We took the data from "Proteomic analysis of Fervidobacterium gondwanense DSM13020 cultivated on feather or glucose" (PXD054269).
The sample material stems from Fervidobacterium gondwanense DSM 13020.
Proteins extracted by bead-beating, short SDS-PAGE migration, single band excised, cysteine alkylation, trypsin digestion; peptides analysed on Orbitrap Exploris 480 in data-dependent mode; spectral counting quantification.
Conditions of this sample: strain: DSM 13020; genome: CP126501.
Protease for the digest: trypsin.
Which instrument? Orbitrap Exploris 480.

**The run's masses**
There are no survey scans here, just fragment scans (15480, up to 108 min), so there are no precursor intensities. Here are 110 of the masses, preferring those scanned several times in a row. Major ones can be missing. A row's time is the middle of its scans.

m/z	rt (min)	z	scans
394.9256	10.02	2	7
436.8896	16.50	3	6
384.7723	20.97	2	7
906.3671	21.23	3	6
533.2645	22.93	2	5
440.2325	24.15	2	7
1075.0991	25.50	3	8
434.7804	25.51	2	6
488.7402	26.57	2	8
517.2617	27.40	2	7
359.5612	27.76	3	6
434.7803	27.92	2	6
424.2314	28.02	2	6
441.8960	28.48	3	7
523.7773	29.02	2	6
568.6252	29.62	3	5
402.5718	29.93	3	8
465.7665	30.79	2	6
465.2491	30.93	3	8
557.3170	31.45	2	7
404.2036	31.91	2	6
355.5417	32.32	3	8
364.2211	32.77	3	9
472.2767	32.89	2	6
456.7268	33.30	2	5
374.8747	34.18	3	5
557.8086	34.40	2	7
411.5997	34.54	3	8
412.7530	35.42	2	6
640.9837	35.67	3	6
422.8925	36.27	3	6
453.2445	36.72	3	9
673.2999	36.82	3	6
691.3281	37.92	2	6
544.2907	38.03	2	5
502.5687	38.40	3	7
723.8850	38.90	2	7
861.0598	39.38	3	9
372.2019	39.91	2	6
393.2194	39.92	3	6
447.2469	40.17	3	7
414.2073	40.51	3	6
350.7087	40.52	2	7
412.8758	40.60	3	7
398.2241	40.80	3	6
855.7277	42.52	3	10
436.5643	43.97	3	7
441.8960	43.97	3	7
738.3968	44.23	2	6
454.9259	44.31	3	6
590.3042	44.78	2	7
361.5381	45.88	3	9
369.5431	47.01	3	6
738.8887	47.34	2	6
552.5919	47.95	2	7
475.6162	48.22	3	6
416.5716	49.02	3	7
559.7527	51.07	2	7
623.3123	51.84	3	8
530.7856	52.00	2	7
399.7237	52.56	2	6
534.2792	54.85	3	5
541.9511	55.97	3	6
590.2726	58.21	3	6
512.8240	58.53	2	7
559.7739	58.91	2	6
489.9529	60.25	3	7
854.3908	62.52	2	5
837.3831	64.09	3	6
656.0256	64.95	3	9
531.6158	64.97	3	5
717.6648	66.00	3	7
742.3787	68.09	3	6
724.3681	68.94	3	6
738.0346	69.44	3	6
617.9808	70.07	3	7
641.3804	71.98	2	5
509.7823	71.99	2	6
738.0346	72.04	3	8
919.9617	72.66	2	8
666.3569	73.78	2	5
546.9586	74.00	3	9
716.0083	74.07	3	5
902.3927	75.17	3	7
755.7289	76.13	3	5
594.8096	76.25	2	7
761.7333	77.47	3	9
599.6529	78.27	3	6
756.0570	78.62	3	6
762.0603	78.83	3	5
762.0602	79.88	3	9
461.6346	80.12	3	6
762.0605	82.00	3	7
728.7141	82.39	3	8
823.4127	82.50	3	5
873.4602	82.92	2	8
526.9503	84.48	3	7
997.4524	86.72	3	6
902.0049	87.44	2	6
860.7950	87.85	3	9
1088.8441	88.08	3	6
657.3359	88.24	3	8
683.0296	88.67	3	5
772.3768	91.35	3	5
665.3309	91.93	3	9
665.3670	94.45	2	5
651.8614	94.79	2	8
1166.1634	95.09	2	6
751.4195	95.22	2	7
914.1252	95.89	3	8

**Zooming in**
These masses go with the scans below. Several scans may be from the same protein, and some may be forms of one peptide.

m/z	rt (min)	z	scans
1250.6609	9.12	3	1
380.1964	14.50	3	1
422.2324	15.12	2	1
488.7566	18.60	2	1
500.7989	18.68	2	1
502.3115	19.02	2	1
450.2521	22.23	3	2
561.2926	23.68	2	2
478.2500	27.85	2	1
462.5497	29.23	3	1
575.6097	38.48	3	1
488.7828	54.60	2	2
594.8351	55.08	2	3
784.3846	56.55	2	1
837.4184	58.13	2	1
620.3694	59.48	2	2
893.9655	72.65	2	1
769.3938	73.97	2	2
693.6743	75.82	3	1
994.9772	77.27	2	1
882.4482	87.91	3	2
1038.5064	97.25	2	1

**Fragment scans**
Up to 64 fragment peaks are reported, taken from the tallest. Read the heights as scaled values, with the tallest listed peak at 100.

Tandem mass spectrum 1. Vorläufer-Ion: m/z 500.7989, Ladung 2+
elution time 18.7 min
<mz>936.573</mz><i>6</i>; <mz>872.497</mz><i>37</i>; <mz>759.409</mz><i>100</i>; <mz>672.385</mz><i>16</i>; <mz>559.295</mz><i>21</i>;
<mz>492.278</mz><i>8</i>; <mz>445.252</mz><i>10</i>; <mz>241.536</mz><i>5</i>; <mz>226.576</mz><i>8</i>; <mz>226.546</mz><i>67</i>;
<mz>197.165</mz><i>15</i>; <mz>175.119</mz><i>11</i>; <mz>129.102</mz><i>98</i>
Top candidate: KISLNGAAAR
Reliability: confident
Other contenders: -
From: Aspartate 1-decarboxylase (panD, A0A1M7SVH9)
Peak assignments: y1 at 175.119; y5 at 445.252; y6 at 559.295; y7 at 672.385; y8 at 759.409; y9 at 872.497

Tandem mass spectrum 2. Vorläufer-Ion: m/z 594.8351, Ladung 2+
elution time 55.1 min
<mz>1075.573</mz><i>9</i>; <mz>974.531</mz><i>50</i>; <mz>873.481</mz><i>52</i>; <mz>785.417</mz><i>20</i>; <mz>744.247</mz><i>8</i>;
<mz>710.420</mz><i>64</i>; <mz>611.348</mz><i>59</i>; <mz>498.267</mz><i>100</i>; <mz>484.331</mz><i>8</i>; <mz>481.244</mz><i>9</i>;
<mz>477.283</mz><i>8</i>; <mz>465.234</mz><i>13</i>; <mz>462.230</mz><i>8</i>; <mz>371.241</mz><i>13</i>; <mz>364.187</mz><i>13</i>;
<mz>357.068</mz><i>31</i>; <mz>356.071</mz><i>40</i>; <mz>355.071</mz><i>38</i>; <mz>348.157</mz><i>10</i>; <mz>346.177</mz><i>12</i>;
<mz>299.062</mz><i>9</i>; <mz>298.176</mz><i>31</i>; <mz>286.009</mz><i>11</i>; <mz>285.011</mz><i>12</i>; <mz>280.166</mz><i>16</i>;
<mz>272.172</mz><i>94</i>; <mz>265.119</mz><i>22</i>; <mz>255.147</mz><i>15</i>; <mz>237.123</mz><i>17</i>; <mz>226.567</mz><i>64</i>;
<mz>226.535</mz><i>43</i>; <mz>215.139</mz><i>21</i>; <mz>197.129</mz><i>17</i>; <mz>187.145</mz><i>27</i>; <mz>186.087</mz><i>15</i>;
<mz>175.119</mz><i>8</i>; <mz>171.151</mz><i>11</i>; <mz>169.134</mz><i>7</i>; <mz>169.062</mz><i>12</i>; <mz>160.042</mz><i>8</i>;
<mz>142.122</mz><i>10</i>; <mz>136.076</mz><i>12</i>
Top candidate: LTTYVIPEPR
Reliability: confident
Other contenders: -
From: Aspartate 1-decarboxylase (panD, A0A1M7SVH9)
Peak assignments: immonium Y at 136.076; y1 at 175.119; a2 at 187.145; b2-H2O at 197.129; b2 at 215.139; internal TY-CO at 237.123; y2-NH3 at 255.147; internal TY at 265.119; y2 at 272.172; b3-H2O at 298.176; internal TYV-H2O at 346.177; internal TYV at 364.187; internal TTYV at 465.234; y4-NH3 at 481.244; y4 at 498.267; y5 at 611.348; y6 at 710.420; y7 at 873.481; y8 at 974.531; y9 at 1075.573

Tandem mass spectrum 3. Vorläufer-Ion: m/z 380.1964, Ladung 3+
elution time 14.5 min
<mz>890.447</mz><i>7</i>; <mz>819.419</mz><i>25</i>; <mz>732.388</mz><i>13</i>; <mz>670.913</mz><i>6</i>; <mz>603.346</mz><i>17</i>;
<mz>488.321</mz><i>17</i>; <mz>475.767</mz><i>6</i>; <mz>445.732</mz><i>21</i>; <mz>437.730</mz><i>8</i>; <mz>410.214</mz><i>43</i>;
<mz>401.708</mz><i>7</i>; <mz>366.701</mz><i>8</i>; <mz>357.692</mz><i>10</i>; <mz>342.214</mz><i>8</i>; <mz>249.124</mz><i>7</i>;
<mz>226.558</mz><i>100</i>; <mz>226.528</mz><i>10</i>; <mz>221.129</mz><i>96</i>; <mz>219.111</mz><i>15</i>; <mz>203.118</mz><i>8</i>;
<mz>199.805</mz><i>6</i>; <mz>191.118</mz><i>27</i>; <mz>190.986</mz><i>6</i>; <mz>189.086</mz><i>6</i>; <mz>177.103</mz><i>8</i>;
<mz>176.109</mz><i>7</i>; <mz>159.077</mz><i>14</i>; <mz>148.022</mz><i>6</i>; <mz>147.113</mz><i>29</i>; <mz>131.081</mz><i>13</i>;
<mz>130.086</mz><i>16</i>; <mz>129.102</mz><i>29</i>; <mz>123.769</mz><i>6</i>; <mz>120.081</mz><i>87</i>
Top candidate: TFASEDKNVK
Reliability: confident
Other contenders: -
From: DUF4350 domain-containing protein (SAMN02745226_00470, A0A1M7S4X4)
Peak assignments: immonium F at 120.081; y1-H2O at 129.102; y1-NH3 at 130.086; internal AS-CO at 131.081; y1 at 147.113; internal AS at 159.077; internal FA-CO at 191.118; internal FA at 219.111; a2 at 221.129; b2 at 249.124; y3-H2O at 342.214; y6-H2O 2+ at 357.692; y6 2+ at 366.701; y7 2+ at 410.214; y8 2+ at 445.732; y4 at 488.321; y5 at 603.346; y6 at 732.388; y7 at 819.419

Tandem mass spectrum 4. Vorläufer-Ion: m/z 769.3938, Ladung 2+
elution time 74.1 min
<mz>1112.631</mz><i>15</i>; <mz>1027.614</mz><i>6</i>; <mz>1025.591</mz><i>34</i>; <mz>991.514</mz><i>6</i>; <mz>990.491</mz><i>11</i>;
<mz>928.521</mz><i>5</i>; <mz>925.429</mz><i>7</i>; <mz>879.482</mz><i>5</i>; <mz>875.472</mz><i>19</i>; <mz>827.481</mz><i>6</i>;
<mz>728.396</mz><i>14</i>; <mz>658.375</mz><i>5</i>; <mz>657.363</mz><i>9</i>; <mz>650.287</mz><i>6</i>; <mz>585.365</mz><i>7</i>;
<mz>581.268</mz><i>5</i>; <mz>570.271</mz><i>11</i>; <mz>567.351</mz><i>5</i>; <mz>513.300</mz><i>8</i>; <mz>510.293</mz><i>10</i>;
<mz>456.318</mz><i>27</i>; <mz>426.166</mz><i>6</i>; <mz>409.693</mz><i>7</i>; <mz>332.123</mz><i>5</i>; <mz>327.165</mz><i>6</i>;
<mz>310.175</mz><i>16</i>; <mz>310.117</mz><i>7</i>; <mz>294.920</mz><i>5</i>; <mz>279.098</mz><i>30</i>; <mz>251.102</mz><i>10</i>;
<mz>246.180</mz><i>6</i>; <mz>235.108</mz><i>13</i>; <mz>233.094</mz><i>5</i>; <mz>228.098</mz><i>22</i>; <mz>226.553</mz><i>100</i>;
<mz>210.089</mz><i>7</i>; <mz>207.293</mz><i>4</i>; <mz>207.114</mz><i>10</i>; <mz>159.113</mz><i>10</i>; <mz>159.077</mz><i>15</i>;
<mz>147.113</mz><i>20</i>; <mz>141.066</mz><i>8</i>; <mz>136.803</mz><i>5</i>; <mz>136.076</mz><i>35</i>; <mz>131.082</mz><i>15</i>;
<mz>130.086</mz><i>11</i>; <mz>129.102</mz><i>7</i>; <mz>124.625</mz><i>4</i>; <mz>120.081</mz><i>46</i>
Top candidate: YDFSPTLEEPIVK
Reliability: confident
Other contenders: -
From: Superoxide reductase (SAMN02745226_01394, A0A1M7SZK6)
Peak assignments: immonium F at 120.081; y1-H2O at 129.102; y1-NH3 at 130.086; immonium Y at 136.076; y1 at 147.113; internal FS-CO at 207.114; internal FS at 235.108; y2 at 246.180; a2 at 251.102; b2 at 279.098; b3 at 426.166; y4 at 456.318; y9 2+ at 513.300; y5-H2O at 567.351; y5 at 585.365; y7 at 827.481; y8 at 928.521; y9 at 1025.591; y10 at 1112.631

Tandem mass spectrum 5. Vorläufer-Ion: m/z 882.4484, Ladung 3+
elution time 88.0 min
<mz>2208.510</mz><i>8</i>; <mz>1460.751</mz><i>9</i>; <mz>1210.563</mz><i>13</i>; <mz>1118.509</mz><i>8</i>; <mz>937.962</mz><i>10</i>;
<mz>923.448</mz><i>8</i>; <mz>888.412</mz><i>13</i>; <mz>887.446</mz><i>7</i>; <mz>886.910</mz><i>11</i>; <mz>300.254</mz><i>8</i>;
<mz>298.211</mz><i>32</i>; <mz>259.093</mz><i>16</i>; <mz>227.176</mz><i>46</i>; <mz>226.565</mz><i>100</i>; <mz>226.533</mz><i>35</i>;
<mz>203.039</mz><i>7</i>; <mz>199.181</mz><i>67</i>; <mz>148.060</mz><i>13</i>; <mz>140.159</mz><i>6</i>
Top candidate: LIALSYC[+57.0215]NIHGLWEGTKDVVVEE
Reliability: possible
Other contenders: -
From: Superoxide reductase (SAMN02745226_01394, A0A1M7SZK6), if the peptide is right
Peak assignments: y1 at 148.060; a2 at 199.181; b2 at 227.176; y2-H2O at 259.093; b3 at 298.211; y13 at 1460.751

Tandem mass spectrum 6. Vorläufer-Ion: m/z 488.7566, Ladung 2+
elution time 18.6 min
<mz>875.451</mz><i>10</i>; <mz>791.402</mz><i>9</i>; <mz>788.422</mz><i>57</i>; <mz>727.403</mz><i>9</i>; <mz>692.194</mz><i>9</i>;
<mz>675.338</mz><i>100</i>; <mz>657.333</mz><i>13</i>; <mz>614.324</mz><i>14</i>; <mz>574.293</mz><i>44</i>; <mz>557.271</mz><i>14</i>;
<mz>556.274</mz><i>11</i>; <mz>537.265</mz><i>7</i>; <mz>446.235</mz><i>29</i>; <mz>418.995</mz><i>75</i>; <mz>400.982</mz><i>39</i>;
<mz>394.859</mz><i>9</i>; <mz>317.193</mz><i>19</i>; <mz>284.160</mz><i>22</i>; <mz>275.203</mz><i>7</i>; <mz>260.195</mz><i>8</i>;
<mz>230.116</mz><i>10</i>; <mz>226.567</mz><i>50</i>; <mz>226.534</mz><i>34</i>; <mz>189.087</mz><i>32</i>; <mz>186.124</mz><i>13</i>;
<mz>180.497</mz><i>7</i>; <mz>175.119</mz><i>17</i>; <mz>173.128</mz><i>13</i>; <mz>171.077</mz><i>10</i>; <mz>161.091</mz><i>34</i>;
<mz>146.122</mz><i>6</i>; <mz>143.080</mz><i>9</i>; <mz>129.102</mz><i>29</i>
Top candidate: TSLTQEAAR
Reliability: confident
Other contenders: -
From: DUF4350 domain-containing protein (SAMN02745226_00470, A0A1M7S4X4)
Peak assignments: internal AA at 143.080; a2 at 161.091; b2-H2O at 171.077; y1 at 175.119; b2 at 189.087; b3-H2O at 284.160; y3 at 317.193; y4 at 446.235; y5-NH3 at 557.271; y5 at 574.293; y6-H2O at 657.333; y6 at 675.338; y7 at 788.422; y8 at 875.451

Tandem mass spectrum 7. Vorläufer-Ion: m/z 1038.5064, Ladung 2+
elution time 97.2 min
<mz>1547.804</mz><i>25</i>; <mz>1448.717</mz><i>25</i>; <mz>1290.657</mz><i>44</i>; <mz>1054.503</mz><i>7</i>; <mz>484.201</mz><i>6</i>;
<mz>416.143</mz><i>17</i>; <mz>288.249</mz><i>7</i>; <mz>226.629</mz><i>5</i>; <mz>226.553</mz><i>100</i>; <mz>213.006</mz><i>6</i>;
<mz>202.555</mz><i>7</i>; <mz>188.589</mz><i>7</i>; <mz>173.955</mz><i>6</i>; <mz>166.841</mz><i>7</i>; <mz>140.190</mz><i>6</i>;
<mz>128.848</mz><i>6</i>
Top candidate: DGNEIVSAPVWFEAESGIR
Reliability: possible
Other contenders: -
From: DUF4350 domain-containing protein (SAMN02745226_00470, A0A1M7S4X4), if the peptide is right
Peak assignments: b4 at 416.143; y11 at 1290.657; y13 at 1448.717; y14 at 1547.804

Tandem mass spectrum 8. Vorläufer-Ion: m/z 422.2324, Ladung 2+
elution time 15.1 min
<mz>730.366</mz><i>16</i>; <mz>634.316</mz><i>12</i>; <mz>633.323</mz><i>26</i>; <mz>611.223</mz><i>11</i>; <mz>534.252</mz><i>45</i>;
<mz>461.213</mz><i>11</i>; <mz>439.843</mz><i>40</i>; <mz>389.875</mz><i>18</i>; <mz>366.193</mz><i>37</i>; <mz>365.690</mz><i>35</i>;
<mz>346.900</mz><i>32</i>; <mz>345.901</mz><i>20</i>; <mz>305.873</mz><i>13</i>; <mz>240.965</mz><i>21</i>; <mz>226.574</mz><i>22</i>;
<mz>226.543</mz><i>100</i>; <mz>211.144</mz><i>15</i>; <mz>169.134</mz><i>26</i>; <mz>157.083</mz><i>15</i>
Top candidate: IPVN[+0.9840]GQSK
Reliability: possible
Other contenders: IPVNGQ[+0.9840]SK (unlikely)
Localization is not certain.
From: DUF4350 domain-containing protein (SAMN02745226_00470, A0A1M7S4X4), if the peptide is right
Peak assignments for the leading candidate: b2 at 211.144; y7 2+ at 365.690; y5 at 534.252; y6 at 633.323; y7 at 730.366

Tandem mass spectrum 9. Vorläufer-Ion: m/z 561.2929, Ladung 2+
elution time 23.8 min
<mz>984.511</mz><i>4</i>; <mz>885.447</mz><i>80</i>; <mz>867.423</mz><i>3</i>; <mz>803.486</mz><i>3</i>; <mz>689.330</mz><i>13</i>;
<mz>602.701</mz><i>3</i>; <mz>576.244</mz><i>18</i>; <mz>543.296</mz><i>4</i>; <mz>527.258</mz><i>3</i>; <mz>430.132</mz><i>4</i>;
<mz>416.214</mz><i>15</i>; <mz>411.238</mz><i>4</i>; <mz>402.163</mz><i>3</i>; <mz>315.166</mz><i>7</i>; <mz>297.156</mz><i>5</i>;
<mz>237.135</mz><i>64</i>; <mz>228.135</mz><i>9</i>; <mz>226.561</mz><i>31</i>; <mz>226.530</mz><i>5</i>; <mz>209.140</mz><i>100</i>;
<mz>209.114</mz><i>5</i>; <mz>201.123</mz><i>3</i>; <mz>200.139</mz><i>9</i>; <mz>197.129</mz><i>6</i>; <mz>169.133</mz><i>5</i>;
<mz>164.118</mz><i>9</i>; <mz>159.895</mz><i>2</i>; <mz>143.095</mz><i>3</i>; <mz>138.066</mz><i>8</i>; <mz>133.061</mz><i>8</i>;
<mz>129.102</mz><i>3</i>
Top candidate: HVPVIC[+57.0215]GPDK
Reliability: confident
Other contenders: -
From: Superoxide reductase (SAMN02745226_01394, A0A1M7SZK6)
Peak assignments: y1-H2O at 129.102; internal VP-CO at 169.133; internal VP at 197.129; a2 at 209.140; b2 at 237.135; y4 at 416.214; y5 at 576.244; y6 at 689.330; y8 at 885.447; y9 at 984.511

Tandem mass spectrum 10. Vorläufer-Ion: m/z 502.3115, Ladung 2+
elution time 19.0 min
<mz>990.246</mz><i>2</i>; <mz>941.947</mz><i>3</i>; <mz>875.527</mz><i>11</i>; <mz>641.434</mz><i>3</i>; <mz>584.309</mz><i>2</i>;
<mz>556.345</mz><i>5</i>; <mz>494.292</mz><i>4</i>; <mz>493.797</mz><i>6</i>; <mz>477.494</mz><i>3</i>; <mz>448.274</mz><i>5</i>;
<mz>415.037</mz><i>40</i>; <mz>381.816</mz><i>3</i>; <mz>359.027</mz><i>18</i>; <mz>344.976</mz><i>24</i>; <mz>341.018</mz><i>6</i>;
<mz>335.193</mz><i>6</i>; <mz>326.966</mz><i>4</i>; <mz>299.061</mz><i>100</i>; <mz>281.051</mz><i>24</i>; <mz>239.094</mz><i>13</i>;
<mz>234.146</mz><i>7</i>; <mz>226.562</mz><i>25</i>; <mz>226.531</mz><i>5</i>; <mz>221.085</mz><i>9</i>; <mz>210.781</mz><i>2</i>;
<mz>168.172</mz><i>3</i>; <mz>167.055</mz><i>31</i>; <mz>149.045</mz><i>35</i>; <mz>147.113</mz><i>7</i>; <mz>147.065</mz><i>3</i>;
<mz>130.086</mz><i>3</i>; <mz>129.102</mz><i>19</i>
Top candidate: KGGTLVITSK
Reliability: probable
Other contenders: -
From: DUF4350 domain-containing protein (SAMN02745226_00470, A0A1M7S4X4)
Peak assignments: y1-H2O at 129.102; y1-NH3 at 130.086; y1 at 147.113; y2 at 234.146; y3 at 335.193; y4 at 448.274; parent-NH3 2+ at 493.797; b6 at 556.345; y9 at 875.527

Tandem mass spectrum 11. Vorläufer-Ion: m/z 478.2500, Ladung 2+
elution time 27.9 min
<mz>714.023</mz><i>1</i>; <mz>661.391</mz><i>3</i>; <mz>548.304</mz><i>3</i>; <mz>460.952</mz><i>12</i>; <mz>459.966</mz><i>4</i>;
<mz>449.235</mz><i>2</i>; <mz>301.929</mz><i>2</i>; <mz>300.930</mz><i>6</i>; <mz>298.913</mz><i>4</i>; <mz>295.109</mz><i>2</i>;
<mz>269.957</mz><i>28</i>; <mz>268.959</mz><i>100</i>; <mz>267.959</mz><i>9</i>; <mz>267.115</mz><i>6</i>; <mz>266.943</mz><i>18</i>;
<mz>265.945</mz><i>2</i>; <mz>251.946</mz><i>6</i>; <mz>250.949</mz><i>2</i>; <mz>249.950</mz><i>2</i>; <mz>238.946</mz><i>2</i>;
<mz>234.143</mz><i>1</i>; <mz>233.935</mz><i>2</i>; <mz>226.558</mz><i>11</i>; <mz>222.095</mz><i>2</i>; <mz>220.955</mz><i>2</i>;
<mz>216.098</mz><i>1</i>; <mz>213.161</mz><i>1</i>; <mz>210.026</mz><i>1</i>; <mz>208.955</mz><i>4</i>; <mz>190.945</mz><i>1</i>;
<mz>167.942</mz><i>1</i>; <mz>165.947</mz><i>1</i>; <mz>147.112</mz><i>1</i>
Top candidate: MYIVSQSK
Reliability: probable
Other contenders: -
From: DUF4350 domain-containing protein (SAMN02745226_00470, A0A1M7S4X4)
Peak assignments: y1 at 147.112; y2 at 234.143; a2 at 267.115; b2 at 295.109; y4 at 449.235; y5 at 548.304; y6 at 661.391

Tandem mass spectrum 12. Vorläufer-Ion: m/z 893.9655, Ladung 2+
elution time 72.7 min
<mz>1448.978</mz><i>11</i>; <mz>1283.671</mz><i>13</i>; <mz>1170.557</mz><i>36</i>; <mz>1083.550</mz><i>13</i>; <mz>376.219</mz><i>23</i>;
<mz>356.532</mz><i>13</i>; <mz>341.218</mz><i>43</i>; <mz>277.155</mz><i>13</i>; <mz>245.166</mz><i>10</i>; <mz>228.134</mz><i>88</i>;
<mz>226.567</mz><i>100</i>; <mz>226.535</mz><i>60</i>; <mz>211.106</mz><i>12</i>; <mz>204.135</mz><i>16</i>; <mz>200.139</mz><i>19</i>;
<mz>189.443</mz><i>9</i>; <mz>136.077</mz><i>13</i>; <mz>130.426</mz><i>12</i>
Top candidate: INLYISNETSYITAGK
Reliability: probable
Other contenders: -
From: DRTGG domain-containing protein (SAMN02745226_01512, A0A1M7T3U1)
Peak assignments: immonium Y at 136.077; a2 at 200.139; y2 at 204.135; b2-NH3 at 211.106; b2 at 228.134; internal LY at 277.155; b3 at 341.218; y4 at 376.219; y11 at 1170.557

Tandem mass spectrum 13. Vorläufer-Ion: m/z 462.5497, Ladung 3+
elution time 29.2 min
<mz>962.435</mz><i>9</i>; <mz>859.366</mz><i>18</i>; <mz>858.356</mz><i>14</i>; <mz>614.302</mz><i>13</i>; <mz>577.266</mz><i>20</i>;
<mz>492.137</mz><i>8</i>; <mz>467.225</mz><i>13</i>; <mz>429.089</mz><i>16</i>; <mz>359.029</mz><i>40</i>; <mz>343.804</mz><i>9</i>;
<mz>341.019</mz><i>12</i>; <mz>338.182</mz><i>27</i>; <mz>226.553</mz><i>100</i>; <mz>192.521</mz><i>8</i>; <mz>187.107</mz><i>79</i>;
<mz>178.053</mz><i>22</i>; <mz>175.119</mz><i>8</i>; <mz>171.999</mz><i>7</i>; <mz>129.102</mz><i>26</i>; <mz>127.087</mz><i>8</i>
Top candidate: DVQGKDEFEYR
Reliability: confident
Other contenders: -
From: DUF4350 domain-containing protein (SAMN02745226_00470, A0A1M7S4X4)
Peak assignments: y1 at 175.119; a2 at 187.107; y2 at 338.182; y3 at 467.225; y9-H2O 2+ at 577.266; y6 at 858.356

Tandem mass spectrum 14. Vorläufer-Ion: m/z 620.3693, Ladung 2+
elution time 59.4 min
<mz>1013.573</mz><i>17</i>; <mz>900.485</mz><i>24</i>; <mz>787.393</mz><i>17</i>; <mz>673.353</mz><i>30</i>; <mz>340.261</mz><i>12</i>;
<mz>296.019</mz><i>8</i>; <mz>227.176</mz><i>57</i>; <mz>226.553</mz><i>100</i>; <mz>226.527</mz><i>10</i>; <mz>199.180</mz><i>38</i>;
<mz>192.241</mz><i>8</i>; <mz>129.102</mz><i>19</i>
Top candidate: ILILNPDNTVK
Reliability: probable
Other contenders: -
From: Aspartate 1-decarboxylase (panD, A0A1M7SVH9)
Peak assignments: y1-H2O at 129.102; a2 at 199.180; b2 at 227.176; b3 at 340.261; y6 at 673.353; y7 at 787.393; y8 at 900.485; y9 at 1013.573

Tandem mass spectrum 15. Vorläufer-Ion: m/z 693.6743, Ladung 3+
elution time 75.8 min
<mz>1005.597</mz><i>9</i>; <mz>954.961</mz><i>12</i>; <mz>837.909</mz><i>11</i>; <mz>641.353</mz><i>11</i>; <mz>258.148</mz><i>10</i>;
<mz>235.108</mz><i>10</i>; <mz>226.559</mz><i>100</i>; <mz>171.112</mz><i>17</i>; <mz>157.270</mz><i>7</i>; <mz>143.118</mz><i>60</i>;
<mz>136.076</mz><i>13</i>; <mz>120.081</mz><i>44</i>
Top candidate: AVFSDYDFELNKEFVQK
Reliability: possible
Other contenders: -
From: DUF4350 domain-containing protein (SAMN02745226_00470, A0A1M7S4X4), if the peptide is right
Peak assignments: immonium F at 120.081; immonium Y at 136.076; a2 at 143.118; b2 at 171.112; internal FS at 235.108; y2-NH3 at 258.148; y10 2+ at 641.353; y13 2+ at 837.909; y15 2+ at 954.961

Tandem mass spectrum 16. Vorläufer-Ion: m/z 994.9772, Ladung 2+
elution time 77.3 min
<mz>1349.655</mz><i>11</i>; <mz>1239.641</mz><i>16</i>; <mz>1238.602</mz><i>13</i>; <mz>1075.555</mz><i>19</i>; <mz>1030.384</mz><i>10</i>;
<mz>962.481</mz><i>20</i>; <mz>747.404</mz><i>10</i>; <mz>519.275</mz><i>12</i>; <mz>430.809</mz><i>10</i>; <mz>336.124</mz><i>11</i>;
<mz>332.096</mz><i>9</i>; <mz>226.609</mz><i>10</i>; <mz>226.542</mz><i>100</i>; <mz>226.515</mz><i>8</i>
Top candidate: STGYDVQYINTIDSLDGK
Reliability: possible
Other contenders: -
From: DUF4350 domain-containing protein (SAMN02745226_00470, A0A1M7S4X4), if the peptide is right
Peak assignments: y5 at 519.275; y9 at 962.481; y10 at 1075.555; y11 at 1238.602; y12-NH3 at 1349.655

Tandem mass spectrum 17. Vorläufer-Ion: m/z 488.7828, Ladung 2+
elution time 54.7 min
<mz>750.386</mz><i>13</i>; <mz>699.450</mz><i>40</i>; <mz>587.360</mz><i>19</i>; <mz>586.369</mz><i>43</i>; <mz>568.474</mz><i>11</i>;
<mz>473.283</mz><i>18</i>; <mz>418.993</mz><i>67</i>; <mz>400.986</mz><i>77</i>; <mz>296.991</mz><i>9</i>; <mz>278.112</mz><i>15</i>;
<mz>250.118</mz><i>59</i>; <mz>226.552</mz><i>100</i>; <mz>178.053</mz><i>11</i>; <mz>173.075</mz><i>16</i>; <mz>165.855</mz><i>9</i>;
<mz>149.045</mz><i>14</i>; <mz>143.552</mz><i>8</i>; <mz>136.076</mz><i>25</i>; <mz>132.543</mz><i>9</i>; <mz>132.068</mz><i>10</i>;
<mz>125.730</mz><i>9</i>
Top candidate: NYILALNR
Reliability: likely
Other contenders: -
From: DUF4350 domain-containing protein (SAMN02745226_00470, A0A1M7S4X4), if the peptide is right
Peak assignments: immonium Y at 136.076; a2 at 250.118; b2 at 278.112; y4 at 473.283; y5 at 586.369; y6 at 699.450

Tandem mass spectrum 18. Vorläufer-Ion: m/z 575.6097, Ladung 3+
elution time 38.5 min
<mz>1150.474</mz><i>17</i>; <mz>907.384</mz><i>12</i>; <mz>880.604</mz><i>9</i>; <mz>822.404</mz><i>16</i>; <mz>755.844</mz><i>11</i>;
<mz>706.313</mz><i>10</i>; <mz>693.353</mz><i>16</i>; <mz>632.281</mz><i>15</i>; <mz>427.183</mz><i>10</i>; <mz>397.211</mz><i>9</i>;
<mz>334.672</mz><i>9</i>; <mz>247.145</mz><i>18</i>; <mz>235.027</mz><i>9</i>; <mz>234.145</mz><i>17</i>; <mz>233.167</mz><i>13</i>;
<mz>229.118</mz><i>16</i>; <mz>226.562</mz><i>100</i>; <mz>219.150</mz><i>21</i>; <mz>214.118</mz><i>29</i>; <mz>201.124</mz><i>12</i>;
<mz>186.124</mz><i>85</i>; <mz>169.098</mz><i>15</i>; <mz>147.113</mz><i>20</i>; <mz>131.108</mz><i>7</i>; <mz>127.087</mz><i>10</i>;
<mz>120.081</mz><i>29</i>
Top candidate: NVVFIDQGHSNDYSK as its M+2 isotope
Reliability: confident
Other contenders: -
From: DUF4350 domain-containing protein (SAMN02745226_00470, A0A1M7S4X4)
Peak assignments: immonium F at 120.081; y1 at 147.113; a2 at 186.124; internal ID-CO at 201.124; b2 at 214.118; internal VF-CO at 219.150; internal ID at 229.118; y2 at 234.145; internal VF at 247.145; y3 at 397.211; y11 2+ at 632.281; y8 at 907.384; y10 at 1150.474

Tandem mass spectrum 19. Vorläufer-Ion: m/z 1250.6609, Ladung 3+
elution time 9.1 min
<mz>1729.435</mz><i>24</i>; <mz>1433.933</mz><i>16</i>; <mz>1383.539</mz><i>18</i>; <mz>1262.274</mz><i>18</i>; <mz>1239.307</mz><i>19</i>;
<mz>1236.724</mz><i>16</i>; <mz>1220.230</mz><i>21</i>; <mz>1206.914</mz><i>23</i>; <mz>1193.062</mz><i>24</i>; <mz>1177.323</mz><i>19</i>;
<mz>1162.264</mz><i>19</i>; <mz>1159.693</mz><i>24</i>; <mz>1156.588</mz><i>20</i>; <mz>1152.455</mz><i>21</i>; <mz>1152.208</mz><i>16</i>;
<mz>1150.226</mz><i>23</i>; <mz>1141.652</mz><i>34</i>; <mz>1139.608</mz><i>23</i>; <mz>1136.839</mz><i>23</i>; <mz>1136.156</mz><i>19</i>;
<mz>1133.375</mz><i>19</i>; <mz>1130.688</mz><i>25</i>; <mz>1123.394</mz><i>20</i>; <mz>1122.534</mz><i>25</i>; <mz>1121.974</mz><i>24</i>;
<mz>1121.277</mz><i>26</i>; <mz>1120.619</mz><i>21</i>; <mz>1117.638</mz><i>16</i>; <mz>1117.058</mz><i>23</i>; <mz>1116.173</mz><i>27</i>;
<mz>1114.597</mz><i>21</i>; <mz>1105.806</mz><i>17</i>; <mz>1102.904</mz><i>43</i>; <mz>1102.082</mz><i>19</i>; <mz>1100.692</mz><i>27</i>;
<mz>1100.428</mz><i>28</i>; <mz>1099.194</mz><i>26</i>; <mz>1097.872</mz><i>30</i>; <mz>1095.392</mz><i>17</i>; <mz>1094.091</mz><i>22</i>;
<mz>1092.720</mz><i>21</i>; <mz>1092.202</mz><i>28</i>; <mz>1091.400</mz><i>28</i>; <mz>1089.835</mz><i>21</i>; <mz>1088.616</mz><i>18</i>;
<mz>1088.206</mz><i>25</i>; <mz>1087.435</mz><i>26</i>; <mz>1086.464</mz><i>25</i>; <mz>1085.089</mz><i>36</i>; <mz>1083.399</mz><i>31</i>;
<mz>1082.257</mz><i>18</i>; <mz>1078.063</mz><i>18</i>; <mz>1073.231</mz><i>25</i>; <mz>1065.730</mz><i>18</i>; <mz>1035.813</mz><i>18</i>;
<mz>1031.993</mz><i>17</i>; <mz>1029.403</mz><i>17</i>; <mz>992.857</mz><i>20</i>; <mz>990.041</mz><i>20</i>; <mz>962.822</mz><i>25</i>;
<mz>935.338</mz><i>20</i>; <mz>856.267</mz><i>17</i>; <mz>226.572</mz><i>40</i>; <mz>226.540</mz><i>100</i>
Top candidate: unknown

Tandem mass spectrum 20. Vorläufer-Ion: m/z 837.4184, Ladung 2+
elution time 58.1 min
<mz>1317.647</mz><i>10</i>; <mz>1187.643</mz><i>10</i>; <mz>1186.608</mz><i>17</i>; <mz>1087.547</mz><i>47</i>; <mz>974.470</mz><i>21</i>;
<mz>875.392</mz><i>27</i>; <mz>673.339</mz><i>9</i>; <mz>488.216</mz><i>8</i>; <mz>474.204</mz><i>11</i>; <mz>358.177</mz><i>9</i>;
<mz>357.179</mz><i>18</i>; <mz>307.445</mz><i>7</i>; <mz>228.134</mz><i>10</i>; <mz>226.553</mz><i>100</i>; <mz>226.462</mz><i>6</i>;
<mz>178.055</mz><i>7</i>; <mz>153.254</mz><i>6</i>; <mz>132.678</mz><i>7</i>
Top candidate: INEMVIVSDVNNGNR
Reliability: confident
Other contenders: -
From: Aspartate 1-decarboxylase (panD, A0A1M7SVH9)
Peak assignments: b2 at 228.134; b3 at 357.179; internal NEMV at 474.204; b4 at 488.216; y6 at 673.339; y8 at 875.392; y9 at 974.470; y10 at 1087.547; y11 at 1186.608; y12 at 1317.647

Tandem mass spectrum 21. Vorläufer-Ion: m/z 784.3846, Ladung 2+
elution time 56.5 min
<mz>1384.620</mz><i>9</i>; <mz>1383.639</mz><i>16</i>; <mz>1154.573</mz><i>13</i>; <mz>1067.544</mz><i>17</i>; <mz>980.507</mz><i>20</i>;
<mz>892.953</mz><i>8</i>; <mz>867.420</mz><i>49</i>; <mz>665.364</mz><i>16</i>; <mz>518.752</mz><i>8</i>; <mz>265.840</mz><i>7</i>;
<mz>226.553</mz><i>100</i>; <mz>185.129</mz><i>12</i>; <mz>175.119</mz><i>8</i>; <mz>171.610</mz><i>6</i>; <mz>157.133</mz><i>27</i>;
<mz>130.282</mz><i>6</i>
Top candidate: ALDNSSISDVEYVR
Reliability: confident
Other contenders: -
From: Putative aminopeptidase FrvX (SAMN02745226_00621, A0A1M7S7D6)
Peak assignments: a2 at 157.133; y1 at 175.119; b2 at 185.129; y5 at 665.364; y7 at 867.420; y8 at 980.507; y9 at 1067.544; y10 at 1154.573; y12 at 1383.639

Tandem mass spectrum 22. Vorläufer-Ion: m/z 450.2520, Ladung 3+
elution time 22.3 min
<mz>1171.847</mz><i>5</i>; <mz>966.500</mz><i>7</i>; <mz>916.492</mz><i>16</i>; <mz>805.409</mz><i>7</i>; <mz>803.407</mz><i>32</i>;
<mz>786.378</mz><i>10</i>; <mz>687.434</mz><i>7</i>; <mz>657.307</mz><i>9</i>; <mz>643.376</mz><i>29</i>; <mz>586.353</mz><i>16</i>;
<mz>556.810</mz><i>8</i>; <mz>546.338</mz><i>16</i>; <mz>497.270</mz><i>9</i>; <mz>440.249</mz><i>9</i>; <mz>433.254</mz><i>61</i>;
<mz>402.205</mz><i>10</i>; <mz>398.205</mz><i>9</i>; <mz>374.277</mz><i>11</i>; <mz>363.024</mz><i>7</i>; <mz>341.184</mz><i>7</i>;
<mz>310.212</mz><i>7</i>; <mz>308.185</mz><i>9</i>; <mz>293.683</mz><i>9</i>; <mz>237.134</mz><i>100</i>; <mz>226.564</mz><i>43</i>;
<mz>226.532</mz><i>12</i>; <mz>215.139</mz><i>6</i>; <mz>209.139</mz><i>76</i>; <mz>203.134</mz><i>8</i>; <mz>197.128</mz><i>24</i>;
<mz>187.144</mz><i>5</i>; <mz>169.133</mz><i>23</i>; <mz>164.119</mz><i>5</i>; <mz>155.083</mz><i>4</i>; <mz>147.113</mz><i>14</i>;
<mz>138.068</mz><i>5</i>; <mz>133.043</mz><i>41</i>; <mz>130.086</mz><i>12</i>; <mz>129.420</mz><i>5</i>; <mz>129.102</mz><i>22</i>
Relative to scan 9, the neutral mass is about 227.16 Da heavier. Shared peaks include scan 9's b2. Moved by the same mass: that scan's y4 to 643.376 (y6 here), y5 to 803.407 (y7 here), y6 to 916.492 (y8 here).
Top candidate: HVPVIC[+57.0215]GPDKVK
Reliability: confident
Other contenders: -
From: Superoxide reductase (SAMN02745226_01394, A0A1M7SZK6)
Peak assignments: y1-H2O at 129.102; y1-NH3 at 130.086; immonium C(cam) at 133.043; y1 at 147.113; internal GP at 155.083; internal VP-CO at 169.133; internal VP at 197.128; a2 at 209.139; b2 at 237.134; y5 2+ at 293.683; internal PVI at 310.212; internal PDK at 341.184; y3 at 374.277; internal GPDK at 398.205; y7 2+ at 402.205; b4 at 433.254; internal PDKV at 440.249; b5 at 546.338; y10 2+ at 556.810; y5 at 586.353; y6 at 643.376; y7-NH3 at 786.378; y7 at 803.407; y8 at 916.492

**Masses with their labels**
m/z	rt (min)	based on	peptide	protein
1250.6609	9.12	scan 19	no label	-
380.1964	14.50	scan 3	TFASEDKNVK	DUF4350 domain-containing protein (A0A1M7S4X4)
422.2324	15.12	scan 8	IPVN[+0.9840]GQSK (uncertain)	DUF4350 domain-containing protein (A0A1M7S4X4), if the peptide is right
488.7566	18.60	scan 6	TSLTQEAAR	DUF4350 domain-containing protein (A0A1M7S4X4)
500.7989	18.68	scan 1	KISLNGAAAR	panD
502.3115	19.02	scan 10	KGGTLVITSK	DUF4350 domain-containing protein (A0A1M7S4X4)
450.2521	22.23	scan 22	HVPVIC[+57.0215]GPDKVK	Superoxide reductase (A0A1M7SZK6)
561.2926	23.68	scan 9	HVPVIC[+57.0215]GPDK	Superoxide reductase (A0A1M7SZK6)
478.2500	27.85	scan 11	MYIVSQSK	DUF4350 domain-containing protein (A0A1M7S4X4)
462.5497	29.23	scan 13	DVQGKDEFEYR	DUF4350 domain-containing protein (A0A1M7S4X4)
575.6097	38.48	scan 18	NVVFIDQGHSNDYSK as its M+2 isotope	DUF4350 domain-containing protein (A0A1M7S4X4)
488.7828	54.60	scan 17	NYILALNR (uncertain)	DUF4350 domain-containing protein (A0A1M7S4X4), if the peptide is right
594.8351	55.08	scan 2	LTTYVIPEPR	panD
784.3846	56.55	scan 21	ALDNSSISDVEYVR	Putative aminopeptidase FrvX (A0A1M7S7D6)
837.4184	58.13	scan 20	INEMVIVSDVNNGNR	panD
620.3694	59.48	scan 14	ILILNPDNTVK	panD
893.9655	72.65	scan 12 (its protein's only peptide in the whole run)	INLYISNETSYITAGK	DRTGG domain-containing protein (A0A1M7T3U1) (rests on one peptide)
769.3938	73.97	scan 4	YDFSPTLEEPIVK	Superoxide reductase (A0A1M7SZK6)
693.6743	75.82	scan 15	AVFSDYDFELNKEFVQK (uncertain)	DUF4350 domain-containing protein (A0A1M7S4X4), if the peptide is right
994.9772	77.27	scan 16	STGYDVQYINTIDSLDGK (uncertain)	DUF4350 domain-containing protein (A0A1M7S4X4), if the peptide is right
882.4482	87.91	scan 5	LIALSYC[+57.0215]NIHGLWEGTKDVVVEE (uncertain)	Superoxide reductase (A0A1M7SZK6), if the peptide is right
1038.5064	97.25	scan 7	DGNEIVSAPVWFEAESGIR (uncertain)	DUF4350 domain-containing protein (A0A1M7S4X4), if the peptide is right

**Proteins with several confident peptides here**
- Scans 1, 2, 14 and 20: 4 peptides of Aspartate 1-decarboxylase (panD, A0A1M7SVH9). These scans cover residues 40-64, 68-77 and 103-113 of its 116 residues.
- Scans 3, 6, 10, 11, 13 and 18: 6 peptides of DUF4350 domain-containing protein (SAMN02745226_00470, A0A1M7S4X4). These scans cover residues 85-93, 248-257, 295-302, 308-318, 576-590 and 643-652 of its 783 residues. Scans 7, 8, 15, 16 and 17 may belong here too.
- Scans 4, 9 and 22: 3 peptides of Superoxide reductase (SAMN02745226_01394, A0A1M7SZK6). These scans cover residues 16-27 and 73-85 of its 118 residues. Scan 5 may belong here too.